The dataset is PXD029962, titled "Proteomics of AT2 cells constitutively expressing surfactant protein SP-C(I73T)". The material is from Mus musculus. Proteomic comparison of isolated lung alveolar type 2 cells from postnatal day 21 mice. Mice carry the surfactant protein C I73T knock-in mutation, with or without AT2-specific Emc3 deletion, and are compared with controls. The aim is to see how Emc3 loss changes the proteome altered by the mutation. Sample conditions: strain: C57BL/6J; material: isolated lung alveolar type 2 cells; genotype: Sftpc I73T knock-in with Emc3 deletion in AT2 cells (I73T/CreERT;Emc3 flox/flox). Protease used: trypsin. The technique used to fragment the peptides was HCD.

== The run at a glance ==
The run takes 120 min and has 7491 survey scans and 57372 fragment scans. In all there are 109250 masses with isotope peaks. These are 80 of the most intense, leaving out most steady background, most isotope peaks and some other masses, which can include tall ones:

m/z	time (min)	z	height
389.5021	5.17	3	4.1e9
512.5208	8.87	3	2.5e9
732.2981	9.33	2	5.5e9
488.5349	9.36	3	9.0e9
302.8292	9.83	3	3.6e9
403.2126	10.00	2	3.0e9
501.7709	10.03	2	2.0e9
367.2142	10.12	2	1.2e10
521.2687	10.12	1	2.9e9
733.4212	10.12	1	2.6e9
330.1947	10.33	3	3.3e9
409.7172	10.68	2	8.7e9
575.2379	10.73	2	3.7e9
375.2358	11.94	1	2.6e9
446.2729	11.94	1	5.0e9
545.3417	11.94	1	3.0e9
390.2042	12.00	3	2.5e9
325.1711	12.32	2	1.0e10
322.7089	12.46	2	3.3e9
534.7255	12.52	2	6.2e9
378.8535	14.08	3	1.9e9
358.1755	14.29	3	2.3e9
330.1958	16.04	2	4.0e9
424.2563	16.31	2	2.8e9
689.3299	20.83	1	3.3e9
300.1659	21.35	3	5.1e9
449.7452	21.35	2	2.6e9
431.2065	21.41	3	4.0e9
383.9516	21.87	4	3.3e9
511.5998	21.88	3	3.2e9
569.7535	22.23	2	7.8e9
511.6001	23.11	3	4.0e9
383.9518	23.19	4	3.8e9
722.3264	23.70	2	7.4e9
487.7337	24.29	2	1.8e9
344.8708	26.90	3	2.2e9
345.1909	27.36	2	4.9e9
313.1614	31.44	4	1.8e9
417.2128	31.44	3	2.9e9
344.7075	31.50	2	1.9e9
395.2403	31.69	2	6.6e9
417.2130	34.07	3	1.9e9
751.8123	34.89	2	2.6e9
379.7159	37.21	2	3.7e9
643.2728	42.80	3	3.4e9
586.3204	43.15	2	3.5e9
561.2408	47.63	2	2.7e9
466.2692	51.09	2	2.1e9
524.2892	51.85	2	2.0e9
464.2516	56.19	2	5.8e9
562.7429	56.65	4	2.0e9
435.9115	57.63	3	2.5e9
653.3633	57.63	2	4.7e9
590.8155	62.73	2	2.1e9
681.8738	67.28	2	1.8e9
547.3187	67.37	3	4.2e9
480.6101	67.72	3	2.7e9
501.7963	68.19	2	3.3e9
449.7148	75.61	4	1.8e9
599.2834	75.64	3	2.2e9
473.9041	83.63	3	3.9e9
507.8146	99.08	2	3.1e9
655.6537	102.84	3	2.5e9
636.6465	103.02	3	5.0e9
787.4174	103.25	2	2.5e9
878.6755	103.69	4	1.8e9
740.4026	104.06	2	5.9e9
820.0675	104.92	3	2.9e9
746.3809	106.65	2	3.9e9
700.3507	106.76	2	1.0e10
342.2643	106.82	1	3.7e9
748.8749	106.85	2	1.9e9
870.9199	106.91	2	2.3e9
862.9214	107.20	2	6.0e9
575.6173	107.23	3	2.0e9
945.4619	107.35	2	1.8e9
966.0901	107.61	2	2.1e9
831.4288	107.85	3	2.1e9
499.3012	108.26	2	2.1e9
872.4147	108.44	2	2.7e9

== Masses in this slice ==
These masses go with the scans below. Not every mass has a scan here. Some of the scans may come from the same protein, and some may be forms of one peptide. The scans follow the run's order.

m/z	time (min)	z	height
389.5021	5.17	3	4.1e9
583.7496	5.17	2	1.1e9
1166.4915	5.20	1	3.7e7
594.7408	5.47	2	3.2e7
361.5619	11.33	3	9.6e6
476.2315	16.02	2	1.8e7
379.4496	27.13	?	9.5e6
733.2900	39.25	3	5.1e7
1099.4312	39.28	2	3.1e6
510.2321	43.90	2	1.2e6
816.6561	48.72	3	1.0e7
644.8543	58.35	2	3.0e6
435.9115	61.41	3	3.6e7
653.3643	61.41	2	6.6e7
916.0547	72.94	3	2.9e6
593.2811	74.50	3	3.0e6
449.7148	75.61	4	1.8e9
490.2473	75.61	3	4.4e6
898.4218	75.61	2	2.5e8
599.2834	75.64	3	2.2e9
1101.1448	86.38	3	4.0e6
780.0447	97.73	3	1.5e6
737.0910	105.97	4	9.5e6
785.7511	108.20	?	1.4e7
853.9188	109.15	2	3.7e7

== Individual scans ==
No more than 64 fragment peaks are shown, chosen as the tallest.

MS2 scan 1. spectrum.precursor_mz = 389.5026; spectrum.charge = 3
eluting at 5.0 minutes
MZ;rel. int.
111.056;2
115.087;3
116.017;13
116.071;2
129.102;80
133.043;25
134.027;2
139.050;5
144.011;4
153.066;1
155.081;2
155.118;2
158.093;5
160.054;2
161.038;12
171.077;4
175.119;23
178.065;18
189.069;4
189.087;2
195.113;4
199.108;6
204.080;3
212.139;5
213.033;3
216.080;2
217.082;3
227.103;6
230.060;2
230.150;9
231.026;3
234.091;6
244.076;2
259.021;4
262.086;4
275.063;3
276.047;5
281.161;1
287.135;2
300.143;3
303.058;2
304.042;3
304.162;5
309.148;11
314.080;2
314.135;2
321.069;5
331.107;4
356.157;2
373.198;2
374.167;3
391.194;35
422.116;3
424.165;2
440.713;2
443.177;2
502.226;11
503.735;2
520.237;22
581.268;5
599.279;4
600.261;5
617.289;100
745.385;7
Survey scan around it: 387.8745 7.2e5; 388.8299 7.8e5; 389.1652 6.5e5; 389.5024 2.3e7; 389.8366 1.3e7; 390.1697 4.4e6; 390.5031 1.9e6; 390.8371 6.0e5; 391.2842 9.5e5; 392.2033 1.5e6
Ranking:
* C[+57.0215]C[+57.0215]TKPESER | firm
Protein: Albumin (ALB, P02769, Bos taurus), a common contaminant
Annotation: 175.119 [y1], 304.162 [y2], 391.194 [y3], 520.237 [y4], 617.289 [y5], 309.148 [y5 2+], 745.385 [y6], 373.198 [y6 2+], 503.735 [y8 2+], 321.069 [b2], 422.116 [b3], 158.093 [y1-NH3], 287.135 [y2-NH3], 374.167 [y3-NH3], 502.226 [y4-H2O], 599.279 [y5-H2O], 600.261 [y5-NH3], 300.143 [y5-H2O 2+], 303.058 [b2-H2O], 133.043 [a1], 189.087 [int ES-CO], 199.108 [int PE-CO], 212.139 [int TK-H2O], 217.082 [int ES], 227.103 [int PE], 230.150 [int TK], 234.091 [int C[+57.0215]T-CO], 244.076 [int C[+57.0215]T-H2O], 262.086 [int C[+57.0215]T], 314.135 [int PES], 443.177 [int PESE]

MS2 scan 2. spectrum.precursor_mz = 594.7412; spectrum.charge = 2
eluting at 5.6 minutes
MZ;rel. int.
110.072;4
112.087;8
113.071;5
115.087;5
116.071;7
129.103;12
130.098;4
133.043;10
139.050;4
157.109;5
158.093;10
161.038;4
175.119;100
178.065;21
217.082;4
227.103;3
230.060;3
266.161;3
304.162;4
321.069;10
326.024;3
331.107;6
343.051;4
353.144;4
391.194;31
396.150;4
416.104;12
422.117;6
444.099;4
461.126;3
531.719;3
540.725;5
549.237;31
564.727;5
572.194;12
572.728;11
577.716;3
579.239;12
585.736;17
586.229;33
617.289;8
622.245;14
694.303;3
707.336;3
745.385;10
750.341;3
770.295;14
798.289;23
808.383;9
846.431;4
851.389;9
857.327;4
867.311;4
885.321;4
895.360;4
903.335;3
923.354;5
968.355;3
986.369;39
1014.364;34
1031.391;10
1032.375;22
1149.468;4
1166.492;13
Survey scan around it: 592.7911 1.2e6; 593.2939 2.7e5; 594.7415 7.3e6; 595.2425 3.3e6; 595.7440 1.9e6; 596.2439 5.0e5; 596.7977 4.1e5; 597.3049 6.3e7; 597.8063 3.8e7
Ranking: no reliable match

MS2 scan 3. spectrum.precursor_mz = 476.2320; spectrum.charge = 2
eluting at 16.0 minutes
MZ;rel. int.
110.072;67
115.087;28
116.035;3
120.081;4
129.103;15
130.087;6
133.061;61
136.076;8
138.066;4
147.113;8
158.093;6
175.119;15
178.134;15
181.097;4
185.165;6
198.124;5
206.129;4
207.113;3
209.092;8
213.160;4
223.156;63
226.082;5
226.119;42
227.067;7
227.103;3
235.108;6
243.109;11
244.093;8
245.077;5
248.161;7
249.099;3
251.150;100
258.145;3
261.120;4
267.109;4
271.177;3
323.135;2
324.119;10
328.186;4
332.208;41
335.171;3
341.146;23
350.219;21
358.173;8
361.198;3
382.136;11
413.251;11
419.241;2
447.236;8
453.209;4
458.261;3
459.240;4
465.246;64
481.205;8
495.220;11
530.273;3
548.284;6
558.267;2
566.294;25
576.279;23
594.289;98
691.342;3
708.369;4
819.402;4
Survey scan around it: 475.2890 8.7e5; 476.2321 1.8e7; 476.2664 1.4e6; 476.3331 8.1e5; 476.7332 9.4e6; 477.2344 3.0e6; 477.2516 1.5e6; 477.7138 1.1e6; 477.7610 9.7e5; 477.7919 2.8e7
Ranking:
* HLVDEPQN | firm
Protein: Albumin (ALB, P02769, Bos taurus), a common contaminant
Annotation: 133.061 [y1], 261.120 [y2], 358.173 [y3], 251.150 [b2], 350.219 [b3], 465.246 [b4], 594.289 [b5], 691.342 [b6], 819.402 [b7], 116.035 [y1-NH3], 243.109 [y2-H2O], 244.093 [y2-NH3], 341.146 [y3-NH3], 332.208 [b3-H2O], 447.236 [b4-H2O], 576.279 [b5-H2O], 223.156 [a2], 566.294 [a5], 185.165 [int LV-CO], 198.124 [int PQ-CO], 209.092 [int EP-H2O], 213.160 [int LV], 226.119 [int PQ], 227.067 [int DE-H2O], 227.103 [int EP], 245.077 [int DE], 328.186 [int LVD], 110.072 [Imm-H]

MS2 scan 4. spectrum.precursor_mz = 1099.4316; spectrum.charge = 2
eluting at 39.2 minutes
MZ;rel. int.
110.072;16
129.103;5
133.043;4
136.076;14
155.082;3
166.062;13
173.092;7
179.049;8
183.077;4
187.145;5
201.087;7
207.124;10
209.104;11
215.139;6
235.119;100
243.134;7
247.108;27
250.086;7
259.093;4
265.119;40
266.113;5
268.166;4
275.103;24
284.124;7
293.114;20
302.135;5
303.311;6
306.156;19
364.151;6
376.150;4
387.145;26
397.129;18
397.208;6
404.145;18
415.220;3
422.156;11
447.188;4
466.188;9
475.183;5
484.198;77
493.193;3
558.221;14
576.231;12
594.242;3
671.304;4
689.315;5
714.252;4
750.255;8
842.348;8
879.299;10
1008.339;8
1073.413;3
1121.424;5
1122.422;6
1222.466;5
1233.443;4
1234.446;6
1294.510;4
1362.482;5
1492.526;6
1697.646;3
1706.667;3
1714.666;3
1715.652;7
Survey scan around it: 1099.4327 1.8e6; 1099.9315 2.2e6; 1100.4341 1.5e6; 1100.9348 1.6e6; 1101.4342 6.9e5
Ranking:
* EYEATLEEC[+57.0215]C[+57.0215]AKDDPHAC[+57.0215] | firm
Protein: Albumin (ALB, P02769, Bos taurus), a common contaminant
Annotation: 179.049 [y1], 250.086 [y2], 387.145 [y3], 484.198 [y4], 714.252 [y6], 842.348 [y7], 1073.413 [y9], 1233.443 [y10], 1362.482 [y11], 293.114 [b2], 422.156 [b3], 493.193 [b4], 594.242 [b5], 1714.666 [b14], 466.188 [y4-H2O], 275.103 [b2-H2O], 404.145 [b3-H2O], 475.183 [b4-H2O], 576.231 [b5-H2O], 689.315 [b6-H2O], 1697.646 [b14-NH3], 265.119 [a2], 155.082 [int AT-H2O], 173.092 [int AT], 183.077 [int EA-H2O], 187.145 [int TL-CO], 201.087 [int EA], 207.124 [int PH-CO], 209.104 [int HA], 215.139 [int TL], 235.119 [int PH], 243.134 [int LE], 259.093 [int EE], 284.124 [int EAT-H2O], 302.135 [int EAT], 306.156 [int PHA], 364.151 [int YEA], 415.220 [int EATL], 110.072 [Imm-H], 133.043 [Imm-C(cam)], 136.076 [Imm-Y], 1234.446 [y10 iso1]

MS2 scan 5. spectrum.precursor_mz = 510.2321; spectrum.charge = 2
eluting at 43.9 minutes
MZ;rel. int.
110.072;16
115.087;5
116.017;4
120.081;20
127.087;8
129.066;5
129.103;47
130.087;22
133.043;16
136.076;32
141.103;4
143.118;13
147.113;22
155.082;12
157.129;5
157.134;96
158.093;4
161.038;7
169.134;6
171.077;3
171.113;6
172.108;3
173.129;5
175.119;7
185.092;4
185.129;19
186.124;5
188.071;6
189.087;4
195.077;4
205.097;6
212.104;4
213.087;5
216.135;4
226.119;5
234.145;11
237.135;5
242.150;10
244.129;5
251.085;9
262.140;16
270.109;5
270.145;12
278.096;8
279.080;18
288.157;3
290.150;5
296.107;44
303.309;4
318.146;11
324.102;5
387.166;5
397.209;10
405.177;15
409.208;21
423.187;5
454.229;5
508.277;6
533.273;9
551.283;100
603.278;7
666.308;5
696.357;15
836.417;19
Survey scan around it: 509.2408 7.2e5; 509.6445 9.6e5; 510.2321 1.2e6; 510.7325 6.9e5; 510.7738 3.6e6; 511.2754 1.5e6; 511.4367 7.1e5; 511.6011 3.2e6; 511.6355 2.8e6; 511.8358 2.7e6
Ranking:
* C[+57.0215]YSTVFDK | firm
Protein: Albumin (ALB, P02769, Bos taurus), a common contaminant
Annotation: 147.113 [y1], 262.140 [y2], 409.208 [y3], 508.277 [y4], 696.357 [y6], 324.102 [b2], 129.103 [y1-H2O], 130.087 [y1-NH3], 244.129 [y2-H2O], 133.043 [a1], 296.107 [a2], 270.145 [int STV-H2O], 288.157 [int STV], 120.081 [Imm-F], 136.076 [Imm-Y]

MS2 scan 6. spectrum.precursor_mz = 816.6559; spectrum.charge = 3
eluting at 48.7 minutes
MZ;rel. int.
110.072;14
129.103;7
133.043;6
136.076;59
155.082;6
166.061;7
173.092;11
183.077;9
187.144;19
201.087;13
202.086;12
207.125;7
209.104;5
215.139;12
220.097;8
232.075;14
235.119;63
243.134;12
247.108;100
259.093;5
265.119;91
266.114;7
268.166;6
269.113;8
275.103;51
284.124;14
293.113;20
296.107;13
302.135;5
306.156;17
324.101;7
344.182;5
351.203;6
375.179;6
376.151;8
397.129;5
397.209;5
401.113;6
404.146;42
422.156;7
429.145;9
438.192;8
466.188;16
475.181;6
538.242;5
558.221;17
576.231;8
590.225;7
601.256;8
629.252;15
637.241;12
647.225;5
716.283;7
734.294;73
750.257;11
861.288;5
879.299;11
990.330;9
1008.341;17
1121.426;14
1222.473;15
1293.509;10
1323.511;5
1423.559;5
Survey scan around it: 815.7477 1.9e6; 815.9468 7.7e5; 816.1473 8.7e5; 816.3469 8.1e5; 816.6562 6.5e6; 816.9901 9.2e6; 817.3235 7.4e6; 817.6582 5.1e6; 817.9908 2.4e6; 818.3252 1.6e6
Compared with scan 4, this peptide measures about 250.10 Da heavier. The peaks in common include scan 4's b2 and b3. Shifted by that mass: scan 4's y1 to 429.145 (y3 here), y3 to 637.241 (y5 here), y4 to 734.294 (y6 here), y9 to 1323.511 (y11 here).
Ranking:
* EYEATLEEC[+57.0215]C[+57.0215]AKDDPHAC[+57.0215]YS | good
Protein: Albumin (ALB, P02769, Bos taurus), a common contaminant
Annotation: 269.113 [y2], 429.145 [y3], 637.241 [y5], 734.294 [y6], 1323.511 [y11], 293.113 [b2], 422.156 [b3], 716.283 [y6-H2O], 275.103 [b2-H2O], 404.146 [b3-H2O], 475.181 [b4-H2O], 576.231 [b5-H2O], 265.119 [a2], 155.082 [int AT-H2O], 173.092 [int AT], 183.077 [int EA-H2O], 187.144 [int TL-CO], 201.087 [int EA], 207.125 [int PH-CO], 209.104 [int HA], 215.139 [int TL], 232.075 [int C[+57.0215]A], 235.119 [int PH], 243.134 [int LE], 259.093 [int EE], 284.124 [int EAT-H2O], 296.107 [int C[+57.0215]Y-CO], 302.135 [int EAT], 306.156 [int PHA], 324.101 [int C[+57.0215]Y], 344.182 [int TLE], 466.188 [int PHAC[+57.0215]], 629.252 [int PHAC[+57.0215]Y], 110.072 [Imm-H], 133.043 [Imm-C(cam)], 136.076 [Imm-Y]

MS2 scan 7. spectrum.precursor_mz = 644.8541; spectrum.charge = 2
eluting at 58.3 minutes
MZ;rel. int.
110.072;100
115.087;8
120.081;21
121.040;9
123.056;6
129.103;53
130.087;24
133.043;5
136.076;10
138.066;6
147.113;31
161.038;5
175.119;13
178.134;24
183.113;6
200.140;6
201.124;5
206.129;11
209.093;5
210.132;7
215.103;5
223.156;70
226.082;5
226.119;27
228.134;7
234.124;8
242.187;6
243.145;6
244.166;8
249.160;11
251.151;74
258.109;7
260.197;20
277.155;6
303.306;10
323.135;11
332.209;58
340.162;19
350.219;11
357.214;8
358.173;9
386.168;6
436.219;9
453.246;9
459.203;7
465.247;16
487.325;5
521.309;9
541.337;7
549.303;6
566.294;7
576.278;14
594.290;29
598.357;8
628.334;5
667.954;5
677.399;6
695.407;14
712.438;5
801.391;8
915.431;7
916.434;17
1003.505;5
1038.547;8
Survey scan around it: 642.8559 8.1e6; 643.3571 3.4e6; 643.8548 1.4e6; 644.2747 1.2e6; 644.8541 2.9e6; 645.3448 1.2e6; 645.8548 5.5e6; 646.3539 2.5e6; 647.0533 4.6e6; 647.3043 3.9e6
Against scan 3, this peptide measures about 337.24 Da heavier. The peaks in common include scan 3's b2, b3, b4 and b5. Moved by the same mass: scan 3's y2 to 598.357 (y5 here), y3 to 695.407 (y6 here).
Ranking:
* HLVDEPQ[-17.0265]NLIK | tentative
* HLVDEPQN[-17.0265]LIK | speculative
Same sequence; the site is what is uncertain.
Protein: Albumin (ALB, P02769, Bos taurus), a common contaminant, if the peptide is right
Annotation for the leading candidate: 147.113 [y1], 260.197 [y2], 487.325 [y4], 598.357 [y5], 695.407 [y6], 1038.547 [y9], 251.151 [b2], 350.219 [b3], 465.247 [b4], 594.290 [b5], 129.103 [y1-H2O], 130.087 [y1-NH3], 242.187 [y2-H2O], 332.209 [b3-H2O], 576.278 [b5-H2O], 223.156 [a2], 566.294 [a5], 200.140 [int NL-CO], 209.093 [int PQ[-17.0265]], 215.103 [int VD], 226.082 [int Q[-17.0265]N], 228.134 [int NL], 323.135 [int PQ[-17.0265]N], 436.219 [int PQ[-17.0265]NL], 549.303 [int PQ[-17.0265]NLI], 110.072 [Imm-H]

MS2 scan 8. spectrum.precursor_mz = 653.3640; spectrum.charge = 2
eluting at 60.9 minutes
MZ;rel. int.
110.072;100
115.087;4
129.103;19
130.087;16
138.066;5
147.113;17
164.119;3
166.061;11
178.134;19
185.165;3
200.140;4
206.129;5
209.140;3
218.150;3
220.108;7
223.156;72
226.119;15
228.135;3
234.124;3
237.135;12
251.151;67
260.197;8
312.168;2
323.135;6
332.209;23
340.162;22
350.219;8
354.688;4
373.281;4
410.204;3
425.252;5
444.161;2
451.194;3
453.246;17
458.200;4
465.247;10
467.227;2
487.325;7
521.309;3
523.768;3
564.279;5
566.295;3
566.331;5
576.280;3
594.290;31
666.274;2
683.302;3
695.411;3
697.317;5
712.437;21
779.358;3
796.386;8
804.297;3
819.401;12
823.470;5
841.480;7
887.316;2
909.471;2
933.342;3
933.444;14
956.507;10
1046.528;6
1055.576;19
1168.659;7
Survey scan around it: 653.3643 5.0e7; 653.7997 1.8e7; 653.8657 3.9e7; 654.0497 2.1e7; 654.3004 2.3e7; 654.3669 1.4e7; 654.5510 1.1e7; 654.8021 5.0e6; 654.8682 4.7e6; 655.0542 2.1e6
Against scan 3, the neutral mass is about 354.26 Da heavier. Shared peaks include that scan's b2, b3, b4, b5 and b7. Shifted by that mass: that scan's y1 to 487.325 (y4 here), y3 to 712.437 (y6 here).
Ranking:
* HLVDEPQNLIK | firm
Protein: Albumin (ALB, P02769, Bos taurus), a common contaminant
Annotation: 147.113 [y1], 260.197 [y2], 373.281 [y3], 487.325 [y4], 712.437 [y6], 841.480 [y7], 956.507 [y8], 1055.576 [y9], 1168.659 [y10], 251.151 [b2], 350.219 [b3], 465.247 [b4], 594.290 [b5], 819.401 [b7], 410.204 [b7 2+], 933.444 [b8], 467.227 [b8 2+], 1046.528 [b9], 523.768 [b9 2+], 129.103 [y1-H2O], 130.087 [y1-NH3], 695.411 [y6-NH3], 823.470 [y7-H2O], 332.209 [b3-H2O], 576.280 [b5-H2O], 223.156 [a2], 566.295 [a5], 200.140 [int NL-CO], 226.119 [int PQ], 228.135 [int NL], 340.162 [int PQN], 453.246 [int PQNL], 566.331 [int PQNLI], 110.072 [Imm-H]

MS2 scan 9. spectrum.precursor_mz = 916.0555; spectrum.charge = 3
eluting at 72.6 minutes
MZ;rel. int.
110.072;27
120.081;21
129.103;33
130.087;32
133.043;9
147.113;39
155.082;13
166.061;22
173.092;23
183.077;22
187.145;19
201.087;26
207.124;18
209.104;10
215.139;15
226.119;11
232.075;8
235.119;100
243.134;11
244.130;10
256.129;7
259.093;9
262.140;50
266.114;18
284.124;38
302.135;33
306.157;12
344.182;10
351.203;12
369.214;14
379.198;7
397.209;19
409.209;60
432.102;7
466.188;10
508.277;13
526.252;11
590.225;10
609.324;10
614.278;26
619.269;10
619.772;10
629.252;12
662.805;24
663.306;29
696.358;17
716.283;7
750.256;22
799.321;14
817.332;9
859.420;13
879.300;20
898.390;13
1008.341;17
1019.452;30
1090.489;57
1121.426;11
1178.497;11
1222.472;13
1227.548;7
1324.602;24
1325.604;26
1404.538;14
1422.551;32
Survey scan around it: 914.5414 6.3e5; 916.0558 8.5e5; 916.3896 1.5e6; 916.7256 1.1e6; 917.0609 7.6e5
Relative to scan 5, the neutral mass is about 1726.70 Da heavier. The peaks in common include scan 5's y1, y2, y3, y4 and y6.
Ranking:
* EATLEEC[+57.0215]C[+57.0215]AKDDPHAC[+57.0215]YSTVFDK | firm
Protein: Albumin (ALB, P02769, Bos taurus), a common contaminant
Annotation: 147.113 [y1], 262.140 [y2], 409.209 [y3], 508.277 [y4], 609.324 [y5], 696.358 [y6], 859.420 [y7], 1019.452 [y8], 1090.489 [y9], 1227.548 [y10], 614.278 [y10 2+], 1324.602 [y11], 662.805 [y11 2+], 201.087 [b2], 302.135 [b3], 1422.551 [b12], 129.103 [y1-H2O], 130.087 [y1-NH3], 244.130 [y2-H2O], 183.077 [b2-H2O], 284.124 [b3-H2O], 397.209 [b4-H2O], 526.252 [b5-H2O], 1404.538 [b12-H2O], 173.092 [a2], 187.145 [int TL-CO], 207.124 [int PH-CO], 209.104 [int HA], 215.139 [int TL], 232.075 [int C[+57.0215]A], 235.119 [int PH], 243.134 [int LE], 259.093 [int EE], 306.157 [int PHA], 344.182 [int TLE], 466.188 [int PHAC[+57.0215]], 629.252 [int PHAC[+57.0215]Y], 716.283 [int PHAC[+57.0215]YS], 110.072 [Imm-H], 120.081 [Imm-F], 133.043 [Imm-C(cam)], 663.306 [y11 2+ iso1], 1325.604 [y11 iso1]

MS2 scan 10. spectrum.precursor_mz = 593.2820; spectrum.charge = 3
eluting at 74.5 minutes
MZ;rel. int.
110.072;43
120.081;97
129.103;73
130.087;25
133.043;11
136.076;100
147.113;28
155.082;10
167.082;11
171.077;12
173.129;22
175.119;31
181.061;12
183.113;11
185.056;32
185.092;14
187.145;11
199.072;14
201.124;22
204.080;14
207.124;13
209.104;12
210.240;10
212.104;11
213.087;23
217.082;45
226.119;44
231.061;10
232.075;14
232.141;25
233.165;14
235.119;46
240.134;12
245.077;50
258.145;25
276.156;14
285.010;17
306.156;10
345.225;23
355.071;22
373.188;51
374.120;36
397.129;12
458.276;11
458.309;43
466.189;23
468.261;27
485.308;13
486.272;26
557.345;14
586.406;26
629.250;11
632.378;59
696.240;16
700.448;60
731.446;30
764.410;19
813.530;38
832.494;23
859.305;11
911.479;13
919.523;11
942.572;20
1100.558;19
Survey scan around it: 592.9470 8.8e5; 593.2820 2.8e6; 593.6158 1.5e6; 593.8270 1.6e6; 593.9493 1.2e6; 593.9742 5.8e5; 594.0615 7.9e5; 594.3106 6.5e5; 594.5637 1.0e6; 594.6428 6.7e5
Ranking:
* DDPHAC[+57.0215]YSTVFD[-18.0106]KLK | fair
Protein: Albumin (ALB, P02769, Bos taurus), a common contaminant, if the peptide is right
Annotation: 147.113 [y1], 485.308 [y4], 632.378 [y5], 731.446 [y6], 832.494 [y7], 919.523 [y8], 231.061 [b2], 696.240 [b6], 859.305 [b7], 129.103 [y1-H2O], 130.087 [y1-NH3], 306.156 [int PHA], 373.188 [int FD[-18.0106]K], 466.189 [int PHAC[+57.0215]], 486.272 [int FD[-18.0106]KL], 629.250 [int PHAC[+57.0215]Y], 110.072 [Imm-H], 120.081 [Imm-F], 133.043 [Imm-C(cam)], 136.076 [Imm-Y]

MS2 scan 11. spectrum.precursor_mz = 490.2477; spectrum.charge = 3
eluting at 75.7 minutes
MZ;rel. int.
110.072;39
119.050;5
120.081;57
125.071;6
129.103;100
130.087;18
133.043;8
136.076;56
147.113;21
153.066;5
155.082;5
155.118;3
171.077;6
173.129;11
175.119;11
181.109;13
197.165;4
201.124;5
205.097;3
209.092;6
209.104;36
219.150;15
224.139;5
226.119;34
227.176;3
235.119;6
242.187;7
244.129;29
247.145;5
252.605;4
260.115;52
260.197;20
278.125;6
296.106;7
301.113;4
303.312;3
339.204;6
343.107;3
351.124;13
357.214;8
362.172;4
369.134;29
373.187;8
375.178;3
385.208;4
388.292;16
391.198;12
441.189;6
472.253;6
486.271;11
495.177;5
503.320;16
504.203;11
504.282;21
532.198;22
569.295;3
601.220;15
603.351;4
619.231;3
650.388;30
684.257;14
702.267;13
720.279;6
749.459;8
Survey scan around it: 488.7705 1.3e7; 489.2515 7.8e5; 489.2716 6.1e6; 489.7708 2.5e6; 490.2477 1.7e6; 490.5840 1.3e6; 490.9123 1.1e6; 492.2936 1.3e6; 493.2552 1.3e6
Ranking:
* HAC[+57.0215]YSTVFDKLK | firm
Protein: Albumin (ALB, P02769, Bos taurus), a common contaminant
Annotation: 147.113 [y1], 260.197 [y2], 388.292 [y3], 503.320 [y4], 650.388 [y5], 749.459 [y6], 209.104 [b2], 369.134 [b3], 532.198 [b4], 619.231 [b5], 720.279 [b6], 129.103 [y1-H2O], 130.087 [y1-NH3], 242.187 [y2-H2O], 351.124 [b3-H2O], 601.220 [b5-H2O], 301.113 [b5-H2O 2+], 702.267 [b6-H2O], 181.109 [a2], 504.203 [a4], 173.129 [int TV-CO], 201.124 [int TV], 219.150 [int VF-CO], 244.129 [int DK], 247.145 [int VF], 357.214 [int DKL], 362.172 [int VFD], 391.198 [int FDK], 504.282 [int FDKL], 110.072 [Imm-H], 120.081 [Imm-F], 133.043 [Imm-C(cam)], 136.076 [Imm-Y]

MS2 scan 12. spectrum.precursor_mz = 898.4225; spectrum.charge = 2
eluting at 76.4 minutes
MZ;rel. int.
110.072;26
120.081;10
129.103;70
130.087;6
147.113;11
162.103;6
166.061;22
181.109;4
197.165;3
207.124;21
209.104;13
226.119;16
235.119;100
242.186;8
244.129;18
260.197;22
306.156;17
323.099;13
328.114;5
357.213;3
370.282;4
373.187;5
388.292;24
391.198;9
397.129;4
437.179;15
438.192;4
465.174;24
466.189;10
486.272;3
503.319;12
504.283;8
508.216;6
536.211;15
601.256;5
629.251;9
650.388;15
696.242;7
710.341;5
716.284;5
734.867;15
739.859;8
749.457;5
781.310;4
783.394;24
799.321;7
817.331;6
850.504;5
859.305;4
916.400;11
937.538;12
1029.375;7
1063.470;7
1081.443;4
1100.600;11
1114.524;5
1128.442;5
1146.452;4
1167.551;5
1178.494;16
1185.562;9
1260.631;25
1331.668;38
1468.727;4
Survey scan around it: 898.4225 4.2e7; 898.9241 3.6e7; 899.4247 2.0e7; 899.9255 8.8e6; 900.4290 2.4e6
Relative to scan 11, this peptide measures about 327.11 Da heavier. The two peak together, so the shorter may have broken off the longer in the ion source. The peaks in common include scan 11's y1, y2, y3, y4, y5 and y6. Moved by the same mass: that scan's b2 to 536.211 (b5 here), b3 to 696.242 (b6 here), b4 to 859.305 (b7 here).
Ranking:
* DDPHAC[+57.0215]YSTVFDKLK | firm
Protein: Albumin (ALB, P02769, Bos taurus), a common contaminant
Annotation: 147.113 [y1], 260.197 [y2], 388.292 [y3], 503.319 [y4], 650.388 [y5], 749.457 [y6], 850.504 [y7], 937.538 [y8], 1100.600 [y9], 1260.631 [y10], 1331.668 [y11], 1468.727 [y12], 734.867 [y12 2+], 783.394 [y13 2+], 328.114 [b3], 465.174 [b4], 536.211 [b5], 696.242 [b6], 859.305 [b7], 1146.452 [b10], 129.103 [y1-H2O], 130.087 [y1-NH3], 242.186 [y2-H2O], 370.282 [y3-H2O], 1029.375 [b9-H2O], 1128.442 [b10-H2O], 437.179 [a4], 508.216 [a5], 181.109 [int HA-CO], 207.124 [int PH-CO], 209.104 [int HA], 235.119 [int PH], 244.129 [int DK], 306.156 [int PHA], 357.213 [int DKL], 391.198 [int FDK], 466.189 [int PHAC[+57.0215]], 504.283 [int FDKL], 629.251 [int PHAC[+57.0215]Y], 716.284 [int PHAC[+57.0215]YS], 110.072 [Imm-H], 120.081 [Imm-F]

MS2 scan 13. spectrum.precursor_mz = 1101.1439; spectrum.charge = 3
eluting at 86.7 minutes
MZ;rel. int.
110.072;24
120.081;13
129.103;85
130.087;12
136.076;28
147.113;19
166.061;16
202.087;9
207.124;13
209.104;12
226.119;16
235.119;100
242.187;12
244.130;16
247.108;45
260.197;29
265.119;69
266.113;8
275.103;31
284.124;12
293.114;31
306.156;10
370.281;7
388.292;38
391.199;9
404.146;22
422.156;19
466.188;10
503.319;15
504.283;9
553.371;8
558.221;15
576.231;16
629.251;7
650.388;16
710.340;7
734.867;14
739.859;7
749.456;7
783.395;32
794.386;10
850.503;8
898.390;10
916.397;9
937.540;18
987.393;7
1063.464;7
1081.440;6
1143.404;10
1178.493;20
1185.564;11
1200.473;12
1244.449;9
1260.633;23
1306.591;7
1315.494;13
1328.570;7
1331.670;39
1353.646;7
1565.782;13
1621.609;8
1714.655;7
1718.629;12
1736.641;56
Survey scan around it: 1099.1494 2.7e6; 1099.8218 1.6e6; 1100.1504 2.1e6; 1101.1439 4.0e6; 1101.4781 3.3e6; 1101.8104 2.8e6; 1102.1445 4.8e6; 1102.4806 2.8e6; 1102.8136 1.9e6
Against scan 12, the neutral mass is about 1505.58 Da heavier. Shared peaks include that scan's y5, y6, y7, y8, y10, y11, y12 2+ and y13 2+.
Ranking:
* EYEATLEEC[+57.0215]C[+57.0215]AKDDPHAC[+57.0215]YSTVFDKLK with a sodium ion in place of a proton (+21.982 Da) (unlocalised) | good
Protein: Albumin (ALB, P02769, Bos taurus), a common contaminant
Annotation: 147.113 [y1], 260.197 [y2], 388.292 [y3], 503.319 [y4], 650.388 [y5], 749.456 [y6], 850.503 [y7], 937.540 [y8], 1260.633 [y10], 1331.670 [y11], 734.867 [y12 2+], 1565.782 [y13], 783.395 [y13 2+], 293.114 [b2], 422.156 [b3], 987.393 [b8], 1621.609 [b13], 1736.641 [b14], 129.103 [y1-H2O], 130.087 [y1-NH3], 242.187 [y2-H2O], 370.281 [y3-H2O], 275.103 [b2-H2O], 404.146 [b3-H2O], 576.231 [b5-H2O], 1718.629 [b14-H2O], 265.119 [a2], 207.124 [int PH-CO], 209.104 [int HA], 235.119 [int PH], 244.130 [int KD], 306.156 [int PHA], 391.199 [int FDK], 466.188 [int PHAC[+57.0215]], 504.283 [int FDKL], 629.251 [int PHAC[+57.0215]Y], 110.072 [Imm-H], 120.081 [Imm-F], 136.076 [Imm-Y]

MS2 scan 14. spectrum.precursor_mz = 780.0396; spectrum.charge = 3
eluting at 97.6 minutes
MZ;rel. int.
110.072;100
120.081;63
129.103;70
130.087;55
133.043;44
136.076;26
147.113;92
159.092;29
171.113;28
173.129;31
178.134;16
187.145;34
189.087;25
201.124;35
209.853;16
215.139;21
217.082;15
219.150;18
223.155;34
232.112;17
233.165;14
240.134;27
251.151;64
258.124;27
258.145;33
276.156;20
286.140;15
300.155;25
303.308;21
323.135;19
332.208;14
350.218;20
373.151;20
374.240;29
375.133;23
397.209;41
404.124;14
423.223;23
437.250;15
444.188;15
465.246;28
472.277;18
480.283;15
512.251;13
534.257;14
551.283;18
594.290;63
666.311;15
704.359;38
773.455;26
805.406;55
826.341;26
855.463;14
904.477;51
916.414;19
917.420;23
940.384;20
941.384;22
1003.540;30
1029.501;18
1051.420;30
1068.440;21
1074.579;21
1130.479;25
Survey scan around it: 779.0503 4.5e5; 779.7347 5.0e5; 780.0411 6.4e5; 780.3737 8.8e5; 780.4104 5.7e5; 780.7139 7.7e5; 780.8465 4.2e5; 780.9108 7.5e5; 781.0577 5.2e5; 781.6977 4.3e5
Ranking:
* HLVDEPQN[-17.0265]LIKQNC[+57.0215]DQFEK | speculative
* HLVDEPQ[-17.0265]NLIKQNC[+57.0215]DQFEK | speculative
Same sequence; the site is what is uncertain.
Protein: Albumin (ALB, P02769, Bos taurus), a common contaminant, if the peptide is right
Annotation for the leading candidate: 147.113 [y1], 276.156 [y2], 423.223 [y3], 551.283 [y4], 666.311 [y5], 826.341 [y6], 940.384 [y7], 1068.440 [y8], 251.151 [b2], 350.218 [b3], 465.246 [b4], 594.290 [b5], 916.414 [b8], 1029.501 [b9], 129.103 [y1-H2O], 130.087 [y1-NH3], 258.145 [y2-H2O], 534.257 [y4-NH3], 1051.420 [y8-NH3], 332.208 [b3-H2O], 223.155 [a2], 437.250 [a4], 323.135 [int PQN[-17.0265]], 404.124 [int C[+57.0215]DQ], 110.072 [Imm-H], 120.081 [Imm-F], 133.043 [Imm-C(cam)], 917.420 [b8 iso1], 941.384 [y7 iso1]

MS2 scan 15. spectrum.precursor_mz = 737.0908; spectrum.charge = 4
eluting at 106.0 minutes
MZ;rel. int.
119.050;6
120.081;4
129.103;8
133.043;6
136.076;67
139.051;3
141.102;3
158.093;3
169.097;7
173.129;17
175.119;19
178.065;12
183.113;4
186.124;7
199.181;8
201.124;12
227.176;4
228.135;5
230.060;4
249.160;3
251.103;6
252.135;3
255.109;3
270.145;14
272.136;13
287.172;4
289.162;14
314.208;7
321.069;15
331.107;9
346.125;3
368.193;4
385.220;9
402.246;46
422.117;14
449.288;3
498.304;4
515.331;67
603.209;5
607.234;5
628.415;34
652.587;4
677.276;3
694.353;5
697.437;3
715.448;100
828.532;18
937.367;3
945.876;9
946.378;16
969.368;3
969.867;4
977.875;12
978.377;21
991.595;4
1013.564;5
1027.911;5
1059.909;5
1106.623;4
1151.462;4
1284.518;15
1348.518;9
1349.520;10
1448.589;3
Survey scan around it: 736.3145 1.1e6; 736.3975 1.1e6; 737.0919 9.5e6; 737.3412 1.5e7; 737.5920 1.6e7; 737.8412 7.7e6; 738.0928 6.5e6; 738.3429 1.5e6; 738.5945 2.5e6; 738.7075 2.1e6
Ranking:
* C[+57.0215]C[+57.0215]TK[+57.0215]PESERM[+15.9949]PC[+57.0215]TEDYLSLILNR | tentative
* C[+57.0215]C[+57.0215]TK[+57.0215]P[+15.9949]ESERMPC[+57.0215]TEDYLSLILNR | speculative
* C[+57.0215]C[+57.0215]TK[+57.0215]PESERMP[+15.9949]C[+57.0215]TEDYLSLILNR | speculative
Same sequence; the site is what is uncertain.
Protein: Albumin (ALB, P02769, Bos taurus), a common contaminant, if the peptide is right
Annotation for the leading candidate: 175.119 [y1], 289.162 [y2], 402.246 [y3], 515.331 [y4], 628.415 [y5], 715.448 [y6], 828.532 [y7], 991.595 [y8], 1106.623 [y9], 321.069 [b2], 422.117 [b3], 607.234 [b4], 977.875 [b15 2+], 158.093 [y1-NH3], 272.136 [y2-NH3], 385.220 [y3-NH3], 498.304 [y4-NH3], 697.437 [y6-H2O], 969.368 [b15-NH3 2+], 133.043 [a1], 173.129 [int LS-CO], 183.113 [int LS-H2O], 199.181 [int LI-CO], 201.124 [int LS], 227.176 [int LI], 228.135 [int LN], 287.172 [int TK[+57.0215]], 314.208 [int LSL], 346.125 [int ESE], 603.209 [int PC[+57.0215]TED], 136.076 [Imm-Y], 969.867 [b15-NH3 2+ iso1], 978.377 [b15 2+ iso1]

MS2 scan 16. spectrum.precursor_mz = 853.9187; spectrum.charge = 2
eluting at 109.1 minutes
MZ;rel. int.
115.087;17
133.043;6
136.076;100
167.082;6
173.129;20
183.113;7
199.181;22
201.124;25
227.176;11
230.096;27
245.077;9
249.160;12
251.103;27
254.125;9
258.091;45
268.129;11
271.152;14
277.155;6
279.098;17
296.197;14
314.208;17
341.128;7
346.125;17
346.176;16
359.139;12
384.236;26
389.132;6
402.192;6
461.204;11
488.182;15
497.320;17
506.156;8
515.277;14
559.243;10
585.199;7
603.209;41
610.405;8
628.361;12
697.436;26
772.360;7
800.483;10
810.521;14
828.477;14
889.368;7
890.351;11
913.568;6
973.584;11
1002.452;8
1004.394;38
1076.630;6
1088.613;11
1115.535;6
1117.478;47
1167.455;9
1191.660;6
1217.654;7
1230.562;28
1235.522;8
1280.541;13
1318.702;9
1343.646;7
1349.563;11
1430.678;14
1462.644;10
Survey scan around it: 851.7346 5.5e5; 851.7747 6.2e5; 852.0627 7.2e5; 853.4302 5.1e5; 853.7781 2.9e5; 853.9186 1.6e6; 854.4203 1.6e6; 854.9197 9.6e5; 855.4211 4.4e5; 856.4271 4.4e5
Ranking: unidentified

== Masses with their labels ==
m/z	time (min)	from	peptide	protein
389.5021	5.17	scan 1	C[+57.0215]C[+57.0215]TKPESER	ALB of Bos taurus, a contaminant
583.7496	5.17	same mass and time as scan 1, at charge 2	C[+57.0215]C[+57.0215]TKPESER	ALB of Bos taurus, a contaminant
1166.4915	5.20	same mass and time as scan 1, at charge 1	C[+57.0215]C[+57.0215]TKPESER	ALB of Bos taurus, a contaminant
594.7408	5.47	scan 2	unknown	-
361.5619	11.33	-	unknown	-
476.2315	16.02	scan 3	HLVDEPQN	ALB of Bos taurus, a contaminant
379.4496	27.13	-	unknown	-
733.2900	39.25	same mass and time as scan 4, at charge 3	EYEATLEEC[+57.0215]C[+57.0215]AKDDPHAC[+57.0215]	ALB of Bos taurus, a contaminant
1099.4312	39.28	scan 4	EYEATLEEC[+57.0215]C[+57.0215]AKDDPHAC[+57.0215]	ALB of Bos taurus, a contaminant
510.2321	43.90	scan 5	C[+57.0215]YSTVFDK	ALB of Bos taurus, a contaminant
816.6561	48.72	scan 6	EYEATLEEC[+57.0215]C[+57.0215]AKDDPHAC[+57.0215]YS	ALB of Bos taurus, a contaminant
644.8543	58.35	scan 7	HLVDEPQ[-17.0265]NLIK (uncertain)	ALB of Bos taurus, a contaminant, if the peptide is right
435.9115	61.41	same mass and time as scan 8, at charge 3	HLVDEPQNLIK	ALB of Bos taurus, a contaminant
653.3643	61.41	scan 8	HLVDEPQNLIK	ALB of Bos taurus, a contaminant
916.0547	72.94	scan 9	EATLEEC[+57.0215]C[+57.0215]AKDDPHAC[+57.0215]YSTVFDK	ALB of Bos taurus, a contaminant
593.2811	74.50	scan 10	DDPHAC[+57.0215]YSTVFD[-18.0106]KLK (uncertain)	ALB of Bos taurus, a contaminant, if the peptide is right
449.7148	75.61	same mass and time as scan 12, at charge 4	DDPHAC[+57.0215]YSTVFDKLK	ALB of Bos taurus, a contaminant
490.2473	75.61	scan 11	HAC[+57.0215]YSTVFDKLK	ALB of Bos taurus, a contaminant
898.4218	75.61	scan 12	DDPHAC[+57.0215]YSTVFDKLK	ALB of Bos taurus, a contaminant
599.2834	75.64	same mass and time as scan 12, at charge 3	DDPHAC[+57.0215]YSTVFDKLK	ALB of Bos taurus, a contaminant
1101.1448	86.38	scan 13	EYEATLEEC[+57.0215]C[+57.0215]AKDDPHAC[+57.0215]YSTVFDKLK + a sodium ion in place of a proton (+21.982 Da) (site open)	ALB of Bos taurus, a contaminant
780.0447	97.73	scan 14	HLVDEPQN[-17.0265]LIKQNC[+57.0215]DQFEK (only a guess)	ALB of Bos taurus, a contaminant, if the peptide is right
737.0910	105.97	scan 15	C[+57.0215]C[+57.0215]TK[+57.0215]PESERM[+15.9949]PC[+57.0215]TEDYLSLILNR (only a guess)	ALB of Bos taurus, a contaminant, if the peptide is right
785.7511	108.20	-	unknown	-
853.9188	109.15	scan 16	unknown	-

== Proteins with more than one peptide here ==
- Scans 1, 3, 4, 5, 6, 8, 9, 11, 12 and 13: 10 peptides of Albumin (ALB, P02769, Bos taurus), a common contaminant. These scans cover residues 375-412 and 460-468 of its 607 residues. Scans 7, 10, 14 and 15 may belong here too.